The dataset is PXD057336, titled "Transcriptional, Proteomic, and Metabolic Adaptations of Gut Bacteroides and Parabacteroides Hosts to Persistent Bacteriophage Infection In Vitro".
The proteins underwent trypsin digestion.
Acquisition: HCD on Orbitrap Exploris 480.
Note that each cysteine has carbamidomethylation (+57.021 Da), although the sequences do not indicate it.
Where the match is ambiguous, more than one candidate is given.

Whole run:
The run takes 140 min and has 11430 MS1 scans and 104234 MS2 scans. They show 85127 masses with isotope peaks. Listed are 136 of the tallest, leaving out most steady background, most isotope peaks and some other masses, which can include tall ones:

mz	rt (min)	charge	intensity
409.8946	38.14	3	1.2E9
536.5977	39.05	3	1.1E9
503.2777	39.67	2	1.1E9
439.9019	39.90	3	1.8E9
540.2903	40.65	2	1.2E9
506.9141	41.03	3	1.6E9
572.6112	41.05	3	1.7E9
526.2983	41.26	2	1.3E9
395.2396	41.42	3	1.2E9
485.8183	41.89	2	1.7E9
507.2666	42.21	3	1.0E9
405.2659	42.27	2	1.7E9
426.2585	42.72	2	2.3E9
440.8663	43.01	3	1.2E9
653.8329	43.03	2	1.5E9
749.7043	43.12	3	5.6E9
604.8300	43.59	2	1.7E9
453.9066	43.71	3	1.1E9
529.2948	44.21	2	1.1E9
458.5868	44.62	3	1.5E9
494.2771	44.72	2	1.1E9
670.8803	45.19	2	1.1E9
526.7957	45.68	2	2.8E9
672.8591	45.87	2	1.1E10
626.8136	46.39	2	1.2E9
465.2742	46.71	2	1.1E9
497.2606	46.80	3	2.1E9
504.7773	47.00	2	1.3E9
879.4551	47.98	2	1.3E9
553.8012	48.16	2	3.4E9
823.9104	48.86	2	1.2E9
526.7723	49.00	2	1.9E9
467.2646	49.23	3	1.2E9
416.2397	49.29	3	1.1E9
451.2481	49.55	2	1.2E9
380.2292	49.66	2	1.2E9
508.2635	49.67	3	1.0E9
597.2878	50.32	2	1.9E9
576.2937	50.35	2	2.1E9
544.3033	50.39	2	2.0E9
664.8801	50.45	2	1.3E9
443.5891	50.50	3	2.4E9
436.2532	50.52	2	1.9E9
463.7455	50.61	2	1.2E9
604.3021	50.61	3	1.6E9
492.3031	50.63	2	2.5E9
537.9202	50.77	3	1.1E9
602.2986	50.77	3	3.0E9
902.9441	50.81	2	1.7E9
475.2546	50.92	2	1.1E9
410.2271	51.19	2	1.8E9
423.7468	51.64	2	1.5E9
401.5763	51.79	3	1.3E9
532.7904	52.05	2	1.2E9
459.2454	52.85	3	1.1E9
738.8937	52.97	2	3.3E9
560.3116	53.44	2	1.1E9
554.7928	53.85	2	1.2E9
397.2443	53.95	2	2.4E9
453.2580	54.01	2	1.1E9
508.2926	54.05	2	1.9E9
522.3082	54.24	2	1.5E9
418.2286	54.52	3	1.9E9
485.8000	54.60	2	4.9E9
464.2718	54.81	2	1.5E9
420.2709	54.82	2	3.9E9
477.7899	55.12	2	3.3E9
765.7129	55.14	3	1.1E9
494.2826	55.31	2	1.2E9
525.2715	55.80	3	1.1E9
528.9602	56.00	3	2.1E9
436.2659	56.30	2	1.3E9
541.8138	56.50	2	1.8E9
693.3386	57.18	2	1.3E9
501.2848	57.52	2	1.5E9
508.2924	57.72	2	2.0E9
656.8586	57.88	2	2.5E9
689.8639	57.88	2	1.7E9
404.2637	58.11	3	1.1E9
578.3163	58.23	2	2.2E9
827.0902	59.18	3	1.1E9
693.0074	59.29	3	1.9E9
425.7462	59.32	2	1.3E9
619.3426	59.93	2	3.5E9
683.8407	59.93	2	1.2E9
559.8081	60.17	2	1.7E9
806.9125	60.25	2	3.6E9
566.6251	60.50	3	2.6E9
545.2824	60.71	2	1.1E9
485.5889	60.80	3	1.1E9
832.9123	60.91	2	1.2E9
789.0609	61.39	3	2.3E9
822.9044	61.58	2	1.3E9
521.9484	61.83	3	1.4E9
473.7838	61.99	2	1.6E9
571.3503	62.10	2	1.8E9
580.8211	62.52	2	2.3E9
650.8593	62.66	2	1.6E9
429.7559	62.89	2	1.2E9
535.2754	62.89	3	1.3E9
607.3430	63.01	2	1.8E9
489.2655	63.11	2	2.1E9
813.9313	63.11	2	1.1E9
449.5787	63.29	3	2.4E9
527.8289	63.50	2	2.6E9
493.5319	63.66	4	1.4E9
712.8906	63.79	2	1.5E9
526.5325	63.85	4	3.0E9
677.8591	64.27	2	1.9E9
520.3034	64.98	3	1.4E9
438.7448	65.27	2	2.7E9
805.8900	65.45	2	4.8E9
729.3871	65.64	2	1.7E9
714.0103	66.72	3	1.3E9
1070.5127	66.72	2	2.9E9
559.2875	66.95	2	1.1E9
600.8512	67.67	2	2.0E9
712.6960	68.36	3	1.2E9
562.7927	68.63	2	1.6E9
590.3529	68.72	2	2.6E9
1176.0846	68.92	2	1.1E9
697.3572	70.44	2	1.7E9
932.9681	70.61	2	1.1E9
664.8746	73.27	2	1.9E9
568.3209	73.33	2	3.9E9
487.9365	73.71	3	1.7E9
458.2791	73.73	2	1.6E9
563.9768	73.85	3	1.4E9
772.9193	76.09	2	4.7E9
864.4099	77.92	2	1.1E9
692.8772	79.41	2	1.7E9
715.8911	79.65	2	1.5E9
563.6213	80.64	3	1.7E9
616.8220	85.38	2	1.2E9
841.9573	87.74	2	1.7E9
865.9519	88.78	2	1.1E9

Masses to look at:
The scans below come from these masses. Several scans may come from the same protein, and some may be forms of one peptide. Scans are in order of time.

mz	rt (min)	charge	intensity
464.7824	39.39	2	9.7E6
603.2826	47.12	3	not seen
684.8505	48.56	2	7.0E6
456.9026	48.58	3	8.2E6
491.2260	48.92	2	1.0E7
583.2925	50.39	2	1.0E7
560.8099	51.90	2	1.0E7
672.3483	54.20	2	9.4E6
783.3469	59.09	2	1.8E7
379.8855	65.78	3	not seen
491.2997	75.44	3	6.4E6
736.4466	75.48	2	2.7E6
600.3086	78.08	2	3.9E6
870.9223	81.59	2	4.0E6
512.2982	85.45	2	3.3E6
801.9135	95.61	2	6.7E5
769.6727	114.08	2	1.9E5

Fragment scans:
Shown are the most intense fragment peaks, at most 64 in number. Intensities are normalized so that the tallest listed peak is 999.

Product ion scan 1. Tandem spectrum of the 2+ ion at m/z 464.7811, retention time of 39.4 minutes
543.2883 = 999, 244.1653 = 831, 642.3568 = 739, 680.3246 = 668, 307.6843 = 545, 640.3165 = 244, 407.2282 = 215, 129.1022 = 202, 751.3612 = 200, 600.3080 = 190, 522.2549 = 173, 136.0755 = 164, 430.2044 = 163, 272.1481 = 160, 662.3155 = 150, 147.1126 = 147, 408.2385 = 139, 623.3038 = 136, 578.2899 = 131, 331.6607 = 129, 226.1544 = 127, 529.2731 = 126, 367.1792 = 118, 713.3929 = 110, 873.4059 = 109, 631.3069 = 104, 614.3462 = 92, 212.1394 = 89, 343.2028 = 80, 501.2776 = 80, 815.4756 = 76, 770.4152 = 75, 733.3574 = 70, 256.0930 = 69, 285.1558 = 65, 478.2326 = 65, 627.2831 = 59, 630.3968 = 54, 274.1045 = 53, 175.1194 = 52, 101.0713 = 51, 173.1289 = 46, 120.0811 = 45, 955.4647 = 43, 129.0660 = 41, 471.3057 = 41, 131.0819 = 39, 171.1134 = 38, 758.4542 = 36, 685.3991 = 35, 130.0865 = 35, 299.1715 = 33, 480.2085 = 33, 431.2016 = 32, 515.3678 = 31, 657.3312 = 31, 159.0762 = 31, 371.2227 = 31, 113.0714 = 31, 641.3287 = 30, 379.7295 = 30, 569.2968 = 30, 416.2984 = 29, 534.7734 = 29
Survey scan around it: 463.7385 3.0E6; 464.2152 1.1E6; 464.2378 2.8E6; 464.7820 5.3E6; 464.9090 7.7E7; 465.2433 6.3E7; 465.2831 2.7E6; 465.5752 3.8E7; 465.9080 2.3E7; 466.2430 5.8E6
What it could be:
* LGQDVLKR [highly likely, 90%]
Protein: tRNA-specific 2-thiouridylase MnmA (mnmA_3, A0A6N2XFW3, Bacteroides intestinalis)
What each peak is: 408.2385 y7++ | 815.4756 y7 | 630.3968 y5 | 175.1194 y1 | 101.0713 immonium Q | 171.1134 b2 | 758.4542 y6 | 299.1715 b3 | 515.3678 y4 | 379.7295 y6++ | 416.2984 y3
Another precursor seems to contribute: ITRGDVAGTDYPK, 3+, precursor 464.91. Ions: 147.1126 y1 | 244.1653 y2 | 407.2282 y3 | 522.2549 y4 | 543.2883 b5 | 623.3038 y5 | 642.3568 b6 | 680.3246 y6 | 713.3929 b7 | 751.3612 y7 | 770.4152 b8

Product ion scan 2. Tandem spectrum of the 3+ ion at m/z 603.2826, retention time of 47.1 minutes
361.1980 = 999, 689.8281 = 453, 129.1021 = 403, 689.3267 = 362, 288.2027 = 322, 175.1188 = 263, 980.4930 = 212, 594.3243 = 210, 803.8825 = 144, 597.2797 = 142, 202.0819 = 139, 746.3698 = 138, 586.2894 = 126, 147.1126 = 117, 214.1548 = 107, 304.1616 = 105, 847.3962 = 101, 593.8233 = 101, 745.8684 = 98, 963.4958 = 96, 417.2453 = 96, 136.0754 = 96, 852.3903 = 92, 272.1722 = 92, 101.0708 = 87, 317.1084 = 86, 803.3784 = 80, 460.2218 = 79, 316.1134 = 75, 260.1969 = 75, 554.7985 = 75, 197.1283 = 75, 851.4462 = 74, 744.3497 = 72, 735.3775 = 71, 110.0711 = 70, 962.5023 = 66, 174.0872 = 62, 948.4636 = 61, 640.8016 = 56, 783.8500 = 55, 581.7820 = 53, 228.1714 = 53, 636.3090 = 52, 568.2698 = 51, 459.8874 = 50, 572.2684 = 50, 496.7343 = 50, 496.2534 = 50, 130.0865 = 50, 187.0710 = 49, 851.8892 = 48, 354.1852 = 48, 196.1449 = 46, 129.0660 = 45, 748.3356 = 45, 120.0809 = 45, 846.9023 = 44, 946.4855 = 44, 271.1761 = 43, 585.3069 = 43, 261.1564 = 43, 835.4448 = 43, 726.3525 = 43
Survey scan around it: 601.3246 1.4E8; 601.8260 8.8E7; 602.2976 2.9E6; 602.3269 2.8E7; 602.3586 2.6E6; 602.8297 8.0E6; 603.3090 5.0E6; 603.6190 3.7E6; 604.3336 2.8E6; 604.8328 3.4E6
What it could be:
* NSDLPHRQDFCYVR isolated at M+1 [highly likely, 90%]
Protein: Maltodextrin phosphorylase (malP_2, A0A6N2UTD9, Bacteroides intestinalis)
What each peak is: 689.8281 y10++ isotope | 689.3267 y10++ | 175.1188 y1 | 803.8825 y12++ isotope | 597.2797 y4 | 202.0819 b2 | 746.3698 y11++ isotope | 745.8684 y11++ | 136.0754 immonium Y | 101.0708 immonium Q | 317.1084 b3 | 803.3784 y12++ | 744.3497 y5 | 110.0711 immonium H | 174.0872 a2 | 948.4636 b8 | 640.8016 y9++ | 572.2684 y8++ | 120.0809 immonium F | 846.9023 y13++

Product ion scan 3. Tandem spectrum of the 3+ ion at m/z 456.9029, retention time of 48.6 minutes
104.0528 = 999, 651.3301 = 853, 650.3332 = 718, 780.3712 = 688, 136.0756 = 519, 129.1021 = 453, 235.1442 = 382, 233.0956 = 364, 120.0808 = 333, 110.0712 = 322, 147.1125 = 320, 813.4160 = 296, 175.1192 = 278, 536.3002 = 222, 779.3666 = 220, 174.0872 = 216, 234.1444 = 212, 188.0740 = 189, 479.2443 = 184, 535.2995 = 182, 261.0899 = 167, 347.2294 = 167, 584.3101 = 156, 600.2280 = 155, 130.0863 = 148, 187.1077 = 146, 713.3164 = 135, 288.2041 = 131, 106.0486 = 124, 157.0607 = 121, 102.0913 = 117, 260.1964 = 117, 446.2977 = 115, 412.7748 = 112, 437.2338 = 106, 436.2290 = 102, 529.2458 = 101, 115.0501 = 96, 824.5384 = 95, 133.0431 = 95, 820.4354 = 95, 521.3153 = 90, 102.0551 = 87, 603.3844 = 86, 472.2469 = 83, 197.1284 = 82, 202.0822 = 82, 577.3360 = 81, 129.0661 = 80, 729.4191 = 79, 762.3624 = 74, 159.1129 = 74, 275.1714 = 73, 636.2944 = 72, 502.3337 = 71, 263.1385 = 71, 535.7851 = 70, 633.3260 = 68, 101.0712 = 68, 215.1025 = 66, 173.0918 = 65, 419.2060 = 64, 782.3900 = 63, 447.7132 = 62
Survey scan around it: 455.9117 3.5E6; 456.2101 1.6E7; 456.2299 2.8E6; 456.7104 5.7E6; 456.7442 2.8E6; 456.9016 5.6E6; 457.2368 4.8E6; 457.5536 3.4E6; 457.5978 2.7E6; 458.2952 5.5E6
What it could be:
* NSPLHDGAMVISK [almost certain, 99%]
Protein: Diadenylate cyclase (dacA, A0A412YLH8, Bacteroides intestinalis)
What each peak is: 104.0528 immonium M | 129.1021 y1-H2O | 110.0712 immonium H | 147.1125 y1 | 174.0872 a2 | 234.1444 y2 | 479.2443 y9++ | 347.2294 y3 | 584.3101 y11++ | 130.0863 y1-NH3 | 446.2977 y4 | 202.0822 b2 | 577.3360 y5 | 535.7851 y10++

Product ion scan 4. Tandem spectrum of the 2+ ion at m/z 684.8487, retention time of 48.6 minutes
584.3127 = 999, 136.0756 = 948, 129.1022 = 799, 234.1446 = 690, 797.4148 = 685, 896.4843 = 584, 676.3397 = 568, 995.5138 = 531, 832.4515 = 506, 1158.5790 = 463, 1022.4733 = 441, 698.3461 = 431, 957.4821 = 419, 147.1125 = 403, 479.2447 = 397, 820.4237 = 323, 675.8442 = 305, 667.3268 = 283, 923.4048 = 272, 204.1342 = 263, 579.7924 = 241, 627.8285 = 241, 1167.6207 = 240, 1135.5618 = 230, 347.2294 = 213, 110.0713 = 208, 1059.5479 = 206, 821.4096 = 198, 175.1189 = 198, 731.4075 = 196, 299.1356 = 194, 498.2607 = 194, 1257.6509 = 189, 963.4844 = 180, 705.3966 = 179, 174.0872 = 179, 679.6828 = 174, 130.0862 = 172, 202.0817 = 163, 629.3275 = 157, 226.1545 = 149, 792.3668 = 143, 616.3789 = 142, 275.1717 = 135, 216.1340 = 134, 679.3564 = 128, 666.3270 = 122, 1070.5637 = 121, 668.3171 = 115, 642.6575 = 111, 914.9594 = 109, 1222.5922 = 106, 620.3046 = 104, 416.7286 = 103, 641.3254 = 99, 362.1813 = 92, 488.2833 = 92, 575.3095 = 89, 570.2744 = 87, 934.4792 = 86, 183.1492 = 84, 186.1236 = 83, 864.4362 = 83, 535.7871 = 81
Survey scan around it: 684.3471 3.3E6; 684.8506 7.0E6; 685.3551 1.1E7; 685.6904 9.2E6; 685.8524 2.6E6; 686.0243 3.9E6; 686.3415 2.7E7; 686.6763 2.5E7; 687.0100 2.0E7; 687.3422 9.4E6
The same neutral mass as scan 3, in a different charge state and at about the same time. The peaks in common include that scan's b2, y1, y2, y3, y9++, y10++ and y11++.
What it could be:
* NSPLHDGAMVISK [almost certain, 99%]
Protein: Diadenylate cyclase (dacA, A0A412YLH8, Bacteroides intestinalis)
What each peak is: 584.3127 y11++ | 129.1022 y1-H2O | 234.1446 y2 | 676.3397 precursor-NH3++ | 1022.4733 b10 | 957.4821 y9 | 147.1125 y1 | 479.2447 y9++ | 820.4237 y8 | 675.8442 precursor-H2O++ | 923.4048 b9 | 627.8285 y12++ | 1167.6207 y11 | 1135.5618 b11 | 347.2294 y3 | 110.0713 immonium H | 299.1356 b3 | 705.3966 y7 | 174.0872 a2 | 130.0862 y1-NH3 | 202.0817 b2 | 792.3668 b8 | 216.1340 y2-H2O | 1070.5637 y10 | 1222.5922 b12 | 575.3095 y11-H2O++ | 535.7871 y10++
Another precursor seems to contribute: KPTDGAAGVVYYTDKNVAGK, 3+, precursor 685.36. Ions: 204.1342 y2 | 226.1545 b2 | 275.1717 y3 | 488.2833 y5 | 616.3789 y6 | 641.3254 b7 | 698.3461 b8 | 731.4075 y7 | 797.4148 b9 | 832.4515 y8 | 896.4843 b10 | 995.5138 y9 | 1059.5479 b11 | 1158.5790 y10 | 1257.6509 y11

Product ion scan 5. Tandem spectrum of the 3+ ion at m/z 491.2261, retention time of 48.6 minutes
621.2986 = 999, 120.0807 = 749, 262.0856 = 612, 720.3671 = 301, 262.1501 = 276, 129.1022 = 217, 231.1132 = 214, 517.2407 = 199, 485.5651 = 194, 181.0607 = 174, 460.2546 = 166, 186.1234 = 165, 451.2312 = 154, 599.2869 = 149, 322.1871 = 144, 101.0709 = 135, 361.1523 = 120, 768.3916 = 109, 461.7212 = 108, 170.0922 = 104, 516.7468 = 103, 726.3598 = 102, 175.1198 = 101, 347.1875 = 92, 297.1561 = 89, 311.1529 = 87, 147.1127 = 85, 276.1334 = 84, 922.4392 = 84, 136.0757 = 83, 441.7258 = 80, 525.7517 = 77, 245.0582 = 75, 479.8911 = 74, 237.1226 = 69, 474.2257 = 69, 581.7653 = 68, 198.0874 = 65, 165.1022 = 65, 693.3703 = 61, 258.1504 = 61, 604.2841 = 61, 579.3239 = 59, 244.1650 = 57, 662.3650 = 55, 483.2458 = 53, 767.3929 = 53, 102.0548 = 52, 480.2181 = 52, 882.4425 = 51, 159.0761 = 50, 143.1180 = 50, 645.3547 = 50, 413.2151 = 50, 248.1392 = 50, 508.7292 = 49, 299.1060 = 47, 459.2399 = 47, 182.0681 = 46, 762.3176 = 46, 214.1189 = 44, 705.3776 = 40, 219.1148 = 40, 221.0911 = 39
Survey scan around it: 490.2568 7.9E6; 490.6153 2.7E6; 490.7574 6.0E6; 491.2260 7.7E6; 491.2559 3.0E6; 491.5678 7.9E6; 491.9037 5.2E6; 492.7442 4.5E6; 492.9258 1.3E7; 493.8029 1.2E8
What it could be: unknown

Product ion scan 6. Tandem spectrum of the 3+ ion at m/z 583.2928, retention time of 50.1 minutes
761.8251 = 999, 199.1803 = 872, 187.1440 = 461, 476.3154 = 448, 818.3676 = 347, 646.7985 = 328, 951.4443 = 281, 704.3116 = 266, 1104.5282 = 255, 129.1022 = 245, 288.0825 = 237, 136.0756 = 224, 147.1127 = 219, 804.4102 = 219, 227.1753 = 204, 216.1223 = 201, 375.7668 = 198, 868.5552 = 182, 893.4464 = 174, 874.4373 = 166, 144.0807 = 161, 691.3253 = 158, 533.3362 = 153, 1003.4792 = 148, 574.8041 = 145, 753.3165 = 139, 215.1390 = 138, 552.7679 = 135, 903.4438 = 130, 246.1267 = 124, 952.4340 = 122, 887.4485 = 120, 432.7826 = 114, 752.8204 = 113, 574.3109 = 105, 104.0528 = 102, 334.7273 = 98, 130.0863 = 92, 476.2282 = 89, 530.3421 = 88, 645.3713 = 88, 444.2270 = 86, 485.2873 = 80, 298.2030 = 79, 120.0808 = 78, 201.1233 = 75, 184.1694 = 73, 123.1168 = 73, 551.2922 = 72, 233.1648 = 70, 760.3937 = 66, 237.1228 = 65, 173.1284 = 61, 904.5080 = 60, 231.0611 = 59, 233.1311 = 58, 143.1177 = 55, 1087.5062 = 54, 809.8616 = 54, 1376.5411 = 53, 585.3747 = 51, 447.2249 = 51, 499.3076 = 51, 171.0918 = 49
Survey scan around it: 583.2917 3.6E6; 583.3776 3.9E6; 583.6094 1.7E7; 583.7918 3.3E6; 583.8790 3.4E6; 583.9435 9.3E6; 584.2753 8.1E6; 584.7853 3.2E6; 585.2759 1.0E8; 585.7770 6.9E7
What it could be: unidentified

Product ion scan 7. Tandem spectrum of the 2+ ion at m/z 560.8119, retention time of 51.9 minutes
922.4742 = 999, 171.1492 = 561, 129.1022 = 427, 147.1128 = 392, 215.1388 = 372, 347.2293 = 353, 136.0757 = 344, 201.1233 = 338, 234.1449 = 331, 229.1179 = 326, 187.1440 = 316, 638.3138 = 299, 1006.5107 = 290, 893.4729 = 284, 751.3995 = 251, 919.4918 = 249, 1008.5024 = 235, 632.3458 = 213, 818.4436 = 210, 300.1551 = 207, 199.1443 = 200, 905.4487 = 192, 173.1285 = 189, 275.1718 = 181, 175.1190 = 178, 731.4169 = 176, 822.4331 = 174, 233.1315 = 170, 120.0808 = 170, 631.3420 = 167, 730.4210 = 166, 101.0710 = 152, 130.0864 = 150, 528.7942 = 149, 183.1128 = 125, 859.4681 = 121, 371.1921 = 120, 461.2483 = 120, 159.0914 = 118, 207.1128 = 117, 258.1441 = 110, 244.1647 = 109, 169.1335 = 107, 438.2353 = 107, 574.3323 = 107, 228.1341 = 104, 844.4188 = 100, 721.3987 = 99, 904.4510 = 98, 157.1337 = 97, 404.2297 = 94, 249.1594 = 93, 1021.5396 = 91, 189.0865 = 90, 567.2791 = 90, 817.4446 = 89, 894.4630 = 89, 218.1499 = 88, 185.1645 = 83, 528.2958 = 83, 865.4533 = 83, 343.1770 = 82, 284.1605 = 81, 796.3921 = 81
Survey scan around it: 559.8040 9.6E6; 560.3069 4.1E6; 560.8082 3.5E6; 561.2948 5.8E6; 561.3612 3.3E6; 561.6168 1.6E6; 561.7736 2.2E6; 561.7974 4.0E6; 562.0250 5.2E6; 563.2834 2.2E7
What it could be:
* VVGGSFIASQR [almost certain, 99%]
Protein: tRNA-specific 2-thiouridylase MnmA (mnmA_3, A0A6N2XFW3, Bacteroides intestinalis)
What each peak is: 922.4742 y9 | 171.1492 a2 | 818.4436 b9 | 199.1443 b2 | 905.4487 y9-NH3 | 175.1190 y1 | 731.4169 b8 | 120.0808 immonium F | 101.0710 immonium Q | 461.2483 y4 | 574.3323 y5 | 721.3987 y6 | 1021.5396 y10 | 865.4533 y8

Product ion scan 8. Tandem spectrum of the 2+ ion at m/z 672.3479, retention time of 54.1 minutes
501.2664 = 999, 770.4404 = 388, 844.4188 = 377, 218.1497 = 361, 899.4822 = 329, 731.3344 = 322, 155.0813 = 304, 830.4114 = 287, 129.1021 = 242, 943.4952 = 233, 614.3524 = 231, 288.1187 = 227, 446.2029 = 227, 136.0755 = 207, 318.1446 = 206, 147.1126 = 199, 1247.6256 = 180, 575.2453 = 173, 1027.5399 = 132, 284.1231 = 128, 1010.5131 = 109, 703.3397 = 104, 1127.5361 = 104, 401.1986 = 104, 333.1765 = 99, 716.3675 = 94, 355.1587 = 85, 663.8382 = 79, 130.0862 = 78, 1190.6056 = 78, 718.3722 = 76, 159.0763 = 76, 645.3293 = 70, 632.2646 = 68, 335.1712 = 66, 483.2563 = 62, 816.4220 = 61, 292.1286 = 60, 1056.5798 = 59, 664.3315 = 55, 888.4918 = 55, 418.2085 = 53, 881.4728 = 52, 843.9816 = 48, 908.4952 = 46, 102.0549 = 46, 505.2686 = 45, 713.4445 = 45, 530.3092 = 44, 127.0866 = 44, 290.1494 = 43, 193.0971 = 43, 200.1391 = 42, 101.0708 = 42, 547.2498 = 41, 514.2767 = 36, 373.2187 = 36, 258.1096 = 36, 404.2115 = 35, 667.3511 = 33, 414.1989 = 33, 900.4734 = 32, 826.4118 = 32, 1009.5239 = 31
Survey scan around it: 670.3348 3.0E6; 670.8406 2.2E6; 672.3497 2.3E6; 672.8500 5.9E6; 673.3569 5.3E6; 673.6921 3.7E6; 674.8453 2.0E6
What it could be:
* TGEIINADINQR [almost certain, 99%]
Protein: Diadenylate cyclase (dacA, A0A412YLH8, Bacteroides intestinalis)
What each peak is: 830.4114 y7 | 943.4952 y8 | 288.1187 b3 | 401.1986 b4 | 716.3675 y6 | 663.8382 precursor-NH3++ | 159.0763 b2 | 645.3293 y5 | 1056.5798 y9 | 102.0549 immonium E | 530.3092 y4 | 101.0708 immonium Q

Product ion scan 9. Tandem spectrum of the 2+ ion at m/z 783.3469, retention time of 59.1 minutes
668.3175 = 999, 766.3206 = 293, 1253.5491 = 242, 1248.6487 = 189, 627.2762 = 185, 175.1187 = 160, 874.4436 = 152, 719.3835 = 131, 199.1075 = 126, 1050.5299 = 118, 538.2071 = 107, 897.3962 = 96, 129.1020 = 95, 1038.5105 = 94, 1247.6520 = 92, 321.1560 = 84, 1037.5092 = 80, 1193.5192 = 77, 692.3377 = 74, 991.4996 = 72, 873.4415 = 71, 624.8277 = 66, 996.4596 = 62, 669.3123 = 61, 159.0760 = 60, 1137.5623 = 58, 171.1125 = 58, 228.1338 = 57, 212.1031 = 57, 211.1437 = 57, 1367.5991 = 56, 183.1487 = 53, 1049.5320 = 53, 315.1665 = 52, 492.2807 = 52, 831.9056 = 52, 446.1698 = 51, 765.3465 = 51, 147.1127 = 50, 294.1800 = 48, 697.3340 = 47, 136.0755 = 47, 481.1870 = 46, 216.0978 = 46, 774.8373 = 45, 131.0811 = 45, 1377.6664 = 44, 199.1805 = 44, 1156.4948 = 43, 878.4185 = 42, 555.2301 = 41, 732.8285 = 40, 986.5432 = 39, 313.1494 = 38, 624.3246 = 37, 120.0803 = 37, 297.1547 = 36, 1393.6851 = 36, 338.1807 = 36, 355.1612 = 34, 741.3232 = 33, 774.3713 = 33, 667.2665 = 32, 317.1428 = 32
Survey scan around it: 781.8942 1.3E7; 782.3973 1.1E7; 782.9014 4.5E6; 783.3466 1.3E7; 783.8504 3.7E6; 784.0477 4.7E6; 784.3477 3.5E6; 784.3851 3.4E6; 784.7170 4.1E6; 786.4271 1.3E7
What it could be:
* TPNPCVMCNPTFK [almost certain, 99%]
Protein: tRNA-specific 2-thiouridylase MnmA (mnmA_3, A0A6N2XFW3, Bacteroides intestinalis)
What each peak is: 1253.5491 y10 | 627.2762 y10++ | 199.1075 b2 | 897.3962 y7 | 129.1020 y1-H2O | 996.4596 y8 | 171.1125 a2 | 1367.5991 y11 | 492.2807 y4 | 147.1127 y1 | 294.1800 y2 | 774.8373 precursor-NH3++ | 1156.4948 y9 | 732.8285 y12++ | 313.1494 b3 | 120.0803 immonium F

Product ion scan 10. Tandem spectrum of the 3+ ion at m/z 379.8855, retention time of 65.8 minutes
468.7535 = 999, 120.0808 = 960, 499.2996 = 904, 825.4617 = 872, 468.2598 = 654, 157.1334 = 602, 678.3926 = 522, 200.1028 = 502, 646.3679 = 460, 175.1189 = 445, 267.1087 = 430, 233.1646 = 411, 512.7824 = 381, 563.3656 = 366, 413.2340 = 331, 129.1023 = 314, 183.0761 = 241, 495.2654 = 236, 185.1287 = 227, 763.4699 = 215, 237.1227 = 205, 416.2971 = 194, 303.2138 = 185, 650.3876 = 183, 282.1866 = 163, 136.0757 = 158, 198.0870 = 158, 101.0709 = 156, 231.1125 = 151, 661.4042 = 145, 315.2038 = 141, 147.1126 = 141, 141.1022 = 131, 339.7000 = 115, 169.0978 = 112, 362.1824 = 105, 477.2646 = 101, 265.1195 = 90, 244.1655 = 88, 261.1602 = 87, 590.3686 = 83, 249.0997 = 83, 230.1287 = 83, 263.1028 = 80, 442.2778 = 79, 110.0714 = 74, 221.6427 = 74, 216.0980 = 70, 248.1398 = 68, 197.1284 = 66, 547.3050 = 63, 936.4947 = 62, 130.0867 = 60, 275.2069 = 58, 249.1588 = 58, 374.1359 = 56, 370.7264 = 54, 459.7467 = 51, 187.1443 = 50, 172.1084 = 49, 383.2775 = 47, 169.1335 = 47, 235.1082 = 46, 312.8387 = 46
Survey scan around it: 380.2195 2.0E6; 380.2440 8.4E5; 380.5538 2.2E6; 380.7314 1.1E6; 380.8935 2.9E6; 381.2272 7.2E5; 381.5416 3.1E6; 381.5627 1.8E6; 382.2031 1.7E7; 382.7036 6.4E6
What it could be:
* LAQFDFLKR [almost certain, 99%]
Protein: DNA replication and repair protein RecF (recF, A0A4Q5HF83, Bacteroides intestinalis)
What each peak is: 468.7535 y7-NH3++ | 120.0808 immonium F | 825.4617 y6 | 468.2598 y7-H2O++ | 157.1334 a2 | 678.3926 y5 | 200.1028 AQ internal | 175.1189 y1 | 233.1646 FL-CO internal | 512.7824 y8++ | 563.3656 y4 | 413.2340 y6++ | 185.1287 b2 | 416.2971 y3 | 303.2138 y2 | 282.1866 y4++ | 101.0709 immonium Q | 339.7000 y5++ | 477.2646 y7++ | 261.1602 FL internal | 263.1028 FD internal | 936.4947 y7-NH3 | 172.1084 AQ-CO internal | 235.1082 FD-CO internal

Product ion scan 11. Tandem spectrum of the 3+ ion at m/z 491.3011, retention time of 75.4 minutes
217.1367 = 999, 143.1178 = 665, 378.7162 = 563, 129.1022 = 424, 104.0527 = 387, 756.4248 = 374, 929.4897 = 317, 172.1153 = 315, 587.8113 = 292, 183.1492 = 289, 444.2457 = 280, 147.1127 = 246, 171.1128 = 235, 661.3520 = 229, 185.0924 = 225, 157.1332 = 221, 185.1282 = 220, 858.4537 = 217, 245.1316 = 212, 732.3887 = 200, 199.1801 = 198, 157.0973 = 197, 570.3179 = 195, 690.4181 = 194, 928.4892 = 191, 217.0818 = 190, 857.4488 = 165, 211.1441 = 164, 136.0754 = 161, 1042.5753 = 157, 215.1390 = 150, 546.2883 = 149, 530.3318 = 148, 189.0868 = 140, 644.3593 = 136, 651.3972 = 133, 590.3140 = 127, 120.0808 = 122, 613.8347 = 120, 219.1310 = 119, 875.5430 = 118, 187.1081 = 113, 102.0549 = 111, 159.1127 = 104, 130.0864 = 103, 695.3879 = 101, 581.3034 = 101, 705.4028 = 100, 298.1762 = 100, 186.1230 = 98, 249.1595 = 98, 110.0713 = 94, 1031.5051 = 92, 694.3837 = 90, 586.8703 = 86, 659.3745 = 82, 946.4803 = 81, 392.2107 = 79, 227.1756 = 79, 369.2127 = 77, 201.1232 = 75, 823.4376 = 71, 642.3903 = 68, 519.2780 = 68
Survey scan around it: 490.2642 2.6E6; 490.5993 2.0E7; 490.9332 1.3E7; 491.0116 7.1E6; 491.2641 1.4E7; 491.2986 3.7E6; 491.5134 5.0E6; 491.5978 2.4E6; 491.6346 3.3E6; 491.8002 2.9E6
What it could be:
* GLEIALGKPAYVLK [highly likely, 90%]
Protein: tRNA-specific 2-thiouridylase MnmA (mnmA_3, A0A6N2XFW3, Bacteroides intestinalis)
What each peak is: 143.1178 a2 | 129.1022 y1-H2O | 147.1127 y1 | 171.1128 b2 | 690.4181 y6 | 136.0754 immonium Y | 530.3318 y10++ | 651.3972 y12++ | 875.5430 y8 | 102.0549 immonium E | 130.0864 y1-NH3 | 586.8703 y11++ | 642.3903 y12-H2O++
Another precursor seems to contribute: MISPLAYIHPEAK, 3+, precursor 490.60. Ions: 245.1316 b2 | 444.2457 y4 | 581.3034 y5 | 694.3837 y6 | 857.4488 y7 | 928.4892 y8

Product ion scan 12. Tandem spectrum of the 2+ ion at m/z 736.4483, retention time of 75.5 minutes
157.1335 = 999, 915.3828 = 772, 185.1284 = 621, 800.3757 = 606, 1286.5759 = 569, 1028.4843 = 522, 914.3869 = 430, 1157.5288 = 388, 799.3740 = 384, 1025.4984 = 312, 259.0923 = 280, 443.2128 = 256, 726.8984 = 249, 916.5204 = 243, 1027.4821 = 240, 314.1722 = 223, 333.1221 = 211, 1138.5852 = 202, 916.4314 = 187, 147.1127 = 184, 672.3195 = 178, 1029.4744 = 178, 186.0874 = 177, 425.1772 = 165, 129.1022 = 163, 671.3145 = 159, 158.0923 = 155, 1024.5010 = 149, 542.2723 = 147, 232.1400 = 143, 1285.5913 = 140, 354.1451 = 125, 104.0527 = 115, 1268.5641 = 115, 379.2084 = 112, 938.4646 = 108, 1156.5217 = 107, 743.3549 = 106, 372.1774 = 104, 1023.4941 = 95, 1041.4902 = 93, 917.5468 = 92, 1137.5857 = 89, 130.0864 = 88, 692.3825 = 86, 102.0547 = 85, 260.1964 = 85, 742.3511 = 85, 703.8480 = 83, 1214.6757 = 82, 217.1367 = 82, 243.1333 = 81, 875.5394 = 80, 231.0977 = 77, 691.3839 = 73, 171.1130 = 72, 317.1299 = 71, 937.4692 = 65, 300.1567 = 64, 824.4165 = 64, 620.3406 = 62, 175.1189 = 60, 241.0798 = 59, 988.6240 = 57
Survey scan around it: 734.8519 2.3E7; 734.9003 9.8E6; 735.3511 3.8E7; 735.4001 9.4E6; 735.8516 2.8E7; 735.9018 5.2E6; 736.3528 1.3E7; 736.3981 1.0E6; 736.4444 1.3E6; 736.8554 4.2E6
Same neutral mass as scan 11, at another charge and at about the same time. Shared peaks include that scan's b2, y1 and y8.
What it could be:
* GLEIALGKPAYVLK [highly likely, 90%]
Protein: tRNA-specific 2-thiouridylase MnmA (mnmA_3, A0A6N2XFW3, Bacteroides intestinalis)
What each peak is: 147.1127 y1 | 129.1022 y1-H2O | 130.0864 y1-NH3 | 102.0547 immonium E | 260.1964 y2 | 875.5394 y8 | 171.1130 b2 | 300.1567 b3 | 988.6240 y9
Another precursor seems to contribute: AIEELDGAEYFGR, 2+, precursor 735.35. Ions: 175.1189 y1 | 185.1284 b2 | 232.1400 y2 | 314.1722 b3 | 379.2084 y3 | 443.2128 b4 | 542.2723 y4 | 671.3145 y5 | 742.3511 y6 | 799.3740 y7 | 1027.4821 y9

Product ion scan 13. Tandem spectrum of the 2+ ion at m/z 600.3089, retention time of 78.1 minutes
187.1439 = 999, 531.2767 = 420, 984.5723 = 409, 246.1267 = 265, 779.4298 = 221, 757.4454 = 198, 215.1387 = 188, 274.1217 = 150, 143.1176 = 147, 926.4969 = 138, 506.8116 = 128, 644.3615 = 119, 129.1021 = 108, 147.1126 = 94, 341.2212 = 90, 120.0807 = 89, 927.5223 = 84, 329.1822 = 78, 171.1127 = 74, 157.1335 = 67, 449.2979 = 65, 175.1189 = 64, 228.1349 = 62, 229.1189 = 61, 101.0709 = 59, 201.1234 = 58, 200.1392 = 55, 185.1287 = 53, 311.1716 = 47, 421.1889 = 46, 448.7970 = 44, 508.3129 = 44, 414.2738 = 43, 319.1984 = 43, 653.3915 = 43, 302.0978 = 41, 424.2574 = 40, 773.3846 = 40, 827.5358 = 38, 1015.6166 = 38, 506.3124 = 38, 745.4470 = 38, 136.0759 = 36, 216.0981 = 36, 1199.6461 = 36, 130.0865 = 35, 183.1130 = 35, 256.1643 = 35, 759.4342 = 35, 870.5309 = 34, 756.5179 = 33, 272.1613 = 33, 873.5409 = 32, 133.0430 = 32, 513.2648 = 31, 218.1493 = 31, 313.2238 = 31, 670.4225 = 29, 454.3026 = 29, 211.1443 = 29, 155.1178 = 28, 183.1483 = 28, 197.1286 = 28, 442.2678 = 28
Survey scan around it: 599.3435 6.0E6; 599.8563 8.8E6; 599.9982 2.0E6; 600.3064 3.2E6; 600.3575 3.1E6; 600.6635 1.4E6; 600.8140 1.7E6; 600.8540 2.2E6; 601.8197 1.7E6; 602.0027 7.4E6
What it could be:
* CLFPLGTYTK [about even, 45%]
* CIFPLGTYTK [about even, 45%]
Mass alone cannot separate the I and L versions.
Protein: tRNA-specific 2-thiouridylase MnmA (mnmA_3, A0A6N2XFW3, Bacteroides intestinalis)
What each peak is for the first candidate: 246.1267 a2 | 779.4298 y7 | 274.1217 b2 | 926.4969 y8 | 129.1021 y1-H2O | 147.1126 y1 | 120.0807 immonium F | 421.1889 b3 | 136.0759 immonium Y | 130.0865 y1-NH3 | 133.0430 a1
Another precursor seems to contribute: TIGGIIIPDTAK, 2+, precursor 599.86. Ions: 215.1387 b2 | 218.1493 y2 | 272.1613 b3 | 319.1984 y3 | 329.1822 b4 | 442.2678 b5 | 531.2767 y5 | 644.3615 y6 | 757.4454 y7 | 870.5309 y8 | 984.5723 y10

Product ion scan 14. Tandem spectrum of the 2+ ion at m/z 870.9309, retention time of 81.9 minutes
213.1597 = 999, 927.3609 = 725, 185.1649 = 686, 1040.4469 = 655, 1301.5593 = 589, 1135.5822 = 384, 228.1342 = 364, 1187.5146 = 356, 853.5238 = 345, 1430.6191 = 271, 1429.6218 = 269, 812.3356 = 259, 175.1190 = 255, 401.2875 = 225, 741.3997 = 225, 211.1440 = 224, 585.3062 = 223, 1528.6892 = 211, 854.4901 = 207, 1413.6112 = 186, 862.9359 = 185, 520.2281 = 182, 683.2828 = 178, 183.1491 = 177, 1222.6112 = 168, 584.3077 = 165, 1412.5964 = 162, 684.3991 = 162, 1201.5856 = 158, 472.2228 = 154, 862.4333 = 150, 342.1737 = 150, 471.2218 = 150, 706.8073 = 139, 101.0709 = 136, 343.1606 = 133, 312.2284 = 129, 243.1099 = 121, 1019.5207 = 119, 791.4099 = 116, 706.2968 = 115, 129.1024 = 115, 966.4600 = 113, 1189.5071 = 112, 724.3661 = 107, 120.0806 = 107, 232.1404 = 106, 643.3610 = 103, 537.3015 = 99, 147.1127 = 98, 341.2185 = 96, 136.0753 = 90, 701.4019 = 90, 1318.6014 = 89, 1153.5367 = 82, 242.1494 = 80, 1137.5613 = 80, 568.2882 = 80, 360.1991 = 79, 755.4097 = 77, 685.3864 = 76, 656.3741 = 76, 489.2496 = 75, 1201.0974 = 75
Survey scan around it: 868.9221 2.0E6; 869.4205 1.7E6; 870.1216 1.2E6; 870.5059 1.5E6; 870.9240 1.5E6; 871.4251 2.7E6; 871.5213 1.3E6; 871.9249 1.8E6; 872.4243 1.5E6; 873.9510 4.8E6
What it could be:
* VIVQNFIDEYCQGR [highly likely, 90%]
Protein: tRNA-specific 2-thiouridylase MnmA (mnmA_3, A0A6N2XFW3, Bacteroides intestinalis)
What each peak is: 213.1597 b2 | 927.3609 y7 | 185.1649 a2 | 1040.4469 y8 | 1301.5593 y10 | 228.1342 VQ internal | 1187.5146 y9 | 1430.6191 y11 isotope | 1429.6218 y11 | 812.3356 y6 | 175.1190 y1 | 1528.6892 y12 | 1413.6112 y11-NH3 isotope | 520.2281 y4 | 1412.5964 y11-NH3 | 101.0709 immonium Q | 312.2284 b3 | 243.1099 QN internal | 120.0806 immonium F | 232.1404 y2 | 537.3015 b5-NH3 | 341.2185 IVQ internal | 136.0753 immonium Y | 701.4019 b6 | 360.1991 y3 | 489.2496 VQNF internal

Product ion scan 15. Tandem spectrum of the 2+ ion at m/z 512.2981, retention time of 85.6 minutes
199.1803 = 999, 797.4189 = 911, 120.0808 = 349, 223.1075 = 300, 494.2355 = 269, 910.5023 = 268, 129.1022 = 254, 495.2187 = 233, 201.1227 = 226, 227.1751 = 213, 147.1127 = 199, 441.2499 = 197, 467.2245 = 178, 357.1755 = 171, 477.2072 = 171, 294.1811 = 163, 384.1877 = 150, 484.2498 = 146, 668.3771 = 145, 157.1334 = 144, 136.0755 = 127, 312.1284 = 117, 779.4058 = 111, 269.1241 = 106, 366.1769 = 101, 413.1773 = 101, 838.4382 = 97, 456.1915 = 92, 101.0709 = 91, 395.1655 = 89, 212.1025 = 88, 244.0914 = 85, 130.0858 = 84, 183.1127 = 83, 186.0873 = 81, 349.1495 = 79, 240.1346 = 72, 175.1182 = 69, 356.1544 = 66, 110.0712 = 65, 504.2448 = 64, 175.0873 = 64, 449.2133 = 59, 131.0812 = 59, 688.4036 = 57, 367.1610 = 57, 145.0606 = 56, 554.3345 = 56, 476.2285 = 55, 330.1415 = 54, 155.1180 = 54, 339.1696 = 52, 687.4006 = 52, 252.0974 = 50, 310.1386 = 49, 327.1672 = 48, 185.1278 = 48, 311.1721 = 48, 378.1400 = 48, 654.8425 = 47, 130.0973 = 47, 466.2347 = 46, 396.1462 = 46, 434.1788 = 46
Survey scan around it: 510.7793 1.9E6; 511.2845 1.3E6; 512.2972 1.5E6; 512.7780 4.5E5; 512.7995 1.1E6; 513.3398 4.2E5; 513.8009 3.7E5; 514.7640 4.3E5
What it could be:
* LIENIFFK [almost certain, 99%]
Protein: Diadenylate cyclase (dacA, A0A412YLH8, Bacteroides intestinalis)
What each peak is: 199.1803 a2 | 797.4189 y6 | 120.0808 immonium F | 910.5023 y7 | 129.1022 y1-H2O | 227.1751 b2 | 147.1127 y1 | 441.2499 y3 | 357.1755 IEN internal | 294.1811 y2 | 668.3771 y5 | 779.4058 y6-H2O | 244.0914 EN internal | 130.0858 y1-NH3 | 504.2448 ENIF internal | 554.3345 y4

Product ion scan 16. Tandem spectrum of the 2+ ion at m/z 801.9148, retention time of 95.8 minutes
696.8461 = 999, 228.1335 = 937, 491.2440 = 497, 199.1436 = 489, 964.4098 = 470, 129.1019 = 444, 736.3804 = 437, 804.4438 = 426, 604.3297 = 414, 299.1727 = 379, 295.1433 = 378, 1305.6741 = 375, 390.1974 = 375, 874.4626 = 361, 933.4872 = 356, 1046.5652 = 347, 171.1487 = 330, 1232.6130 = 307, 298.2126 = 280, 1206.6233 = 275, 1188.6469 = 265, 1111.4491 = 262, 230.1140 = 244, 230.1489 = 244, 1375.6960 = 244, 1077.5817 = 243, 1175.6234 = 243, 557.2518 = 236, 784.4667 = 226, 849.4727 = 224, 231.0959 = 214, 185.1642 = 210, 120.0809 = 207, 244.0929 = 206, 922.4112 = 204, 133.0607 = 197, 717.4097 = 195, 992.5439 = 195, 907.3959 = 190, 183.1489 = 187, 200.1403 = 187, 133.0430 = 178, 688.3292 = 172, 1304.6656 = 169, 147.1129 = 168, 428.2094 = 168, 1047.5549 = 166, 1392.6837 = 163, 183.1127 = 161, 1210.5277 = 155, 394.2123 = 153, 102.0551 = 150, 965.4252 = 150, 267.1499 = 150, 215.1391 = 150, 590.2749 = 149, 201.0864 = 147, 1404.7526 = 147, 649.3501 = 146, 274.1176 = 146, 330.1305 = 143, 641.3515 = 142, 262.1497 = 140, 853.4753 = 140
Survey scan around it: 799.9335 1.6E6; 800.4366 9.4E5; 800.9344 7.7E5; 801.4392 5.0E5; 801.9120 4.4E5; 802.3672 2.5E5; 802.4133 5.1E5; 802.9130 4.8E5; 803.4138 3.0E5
What it could be:
* LNAEELESLLTKEN [almost certain, 99%]
Protein: Diadenylate cyclase (dacA, A0A412YLH8, Bacteroides intestinalis)
What each peak is: 228.1335 b2 | 491.2440 y4 | 804.4438 y7 | 604.3297 y5 | 299.1727 b3 | 390.1974 y3 | 933.4872 y8 | 1046.5652 y9 | 1375.6960 y12 | 1175.6234 y10 | 557.2518 b5 | 244.0929 y2-H2O | 133.0607 y1 | 717.4097 y6 | 200.1403 a2 | 1304.6656 y11 | 428.2094 b4 | 394.2123 y7-NH3++ | 102.0551 immonium E | 330.1305 AEE internal

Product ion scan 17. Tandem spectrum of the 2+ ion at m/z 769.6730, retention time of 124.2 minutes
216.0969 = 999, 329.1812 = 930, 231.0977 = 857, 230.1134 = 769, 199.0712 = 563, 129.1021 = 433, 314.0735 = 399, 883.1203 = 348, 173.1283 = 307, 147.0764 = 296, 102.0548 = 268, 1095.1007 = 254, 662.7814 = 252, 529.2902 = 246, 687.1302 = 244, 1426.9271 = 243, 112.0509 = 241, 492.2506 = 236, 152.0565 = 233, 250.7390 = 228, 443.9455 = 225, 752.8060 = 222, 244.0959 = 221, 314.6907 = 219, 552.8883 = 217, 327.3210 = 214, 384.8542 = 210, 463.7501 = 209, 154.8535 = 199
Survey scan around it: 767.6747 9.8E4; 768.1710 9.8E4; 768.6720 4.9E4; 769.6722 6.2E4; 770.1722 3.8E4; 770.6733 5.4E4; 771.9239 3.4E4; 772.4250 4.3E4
What it could be: unassigned

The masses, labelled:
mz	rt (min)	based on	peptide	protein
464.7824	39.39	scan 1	LGQDVLKR	tRNA-specific 2-thiouridylase MnmA (A0A6N2XFW3)
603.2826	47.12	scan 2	NSDLPHRQDFCYVR isolated at M+1	Maltodextrin phosphorylase (A0A6N2UTD9)
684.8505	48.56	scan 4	NSPLHDGAMVISK	dacA
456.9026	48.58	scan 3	NSPLHDGAMVISK	dacA
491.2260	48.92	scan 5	unknown	-
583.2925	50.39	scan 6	unknown	-
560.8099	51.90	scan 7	VVGGSFIASQR	tRNA-specific 2-thiouridylase MnmA (A0A6N2XFW3)
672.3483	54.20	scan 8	TGEIINADINQR	dacA
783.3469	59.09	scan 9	TPNPCVMCNPTFK	tRNA-specific 2-thiouridylase MnmA (A0A6N2XFW3)
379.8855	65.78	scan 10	LAQFDFLKR	recF
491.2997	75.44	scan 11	GLEIALGKPAYVLK	tRNA-specific 2-thiouridylase MnmA (A0A6N2XFW3)
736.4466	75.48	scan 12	GLEIALGKPAYVLK	tRNA-specific 2-thiouridylase MnmA (A0A6N2XFW3)
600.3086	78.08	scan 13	CLFPLGTYTK (I or L uncertain)	tRNA-specific 2-thiouridylase MnmA (A0A6N2XFW3)
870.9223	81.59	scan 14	VIVQNFIDEYCQGR	tRNA-specific 2-thiouridylase MnmA (A0A6N2XFW3)
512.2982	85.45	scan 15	LIENIFFK	dacA
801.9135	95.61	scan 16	LNAEELESLLTKEN	dacA
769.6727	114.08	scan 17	unknown	-

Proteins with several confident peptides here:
- Scans 1, 7, 9, 11, 12, 13 and 14: 6 peptides of tRNA-specific 2-thiouridylase MnmA (mnmA_3, A0A6N2XFW3, Bacteroides intestinalis). These scans cover residues 70-96, 146-163, 238-251 and 339-349 of its 359 residues.
- Scans 3, 4, 8, 15 and 16: 4 peptides of Diadenylate cyclase (dacA, A0A412YLH8, Bacteroides intestinalis). These scans cover residues 147-179 and 241-254 of its 254 residues.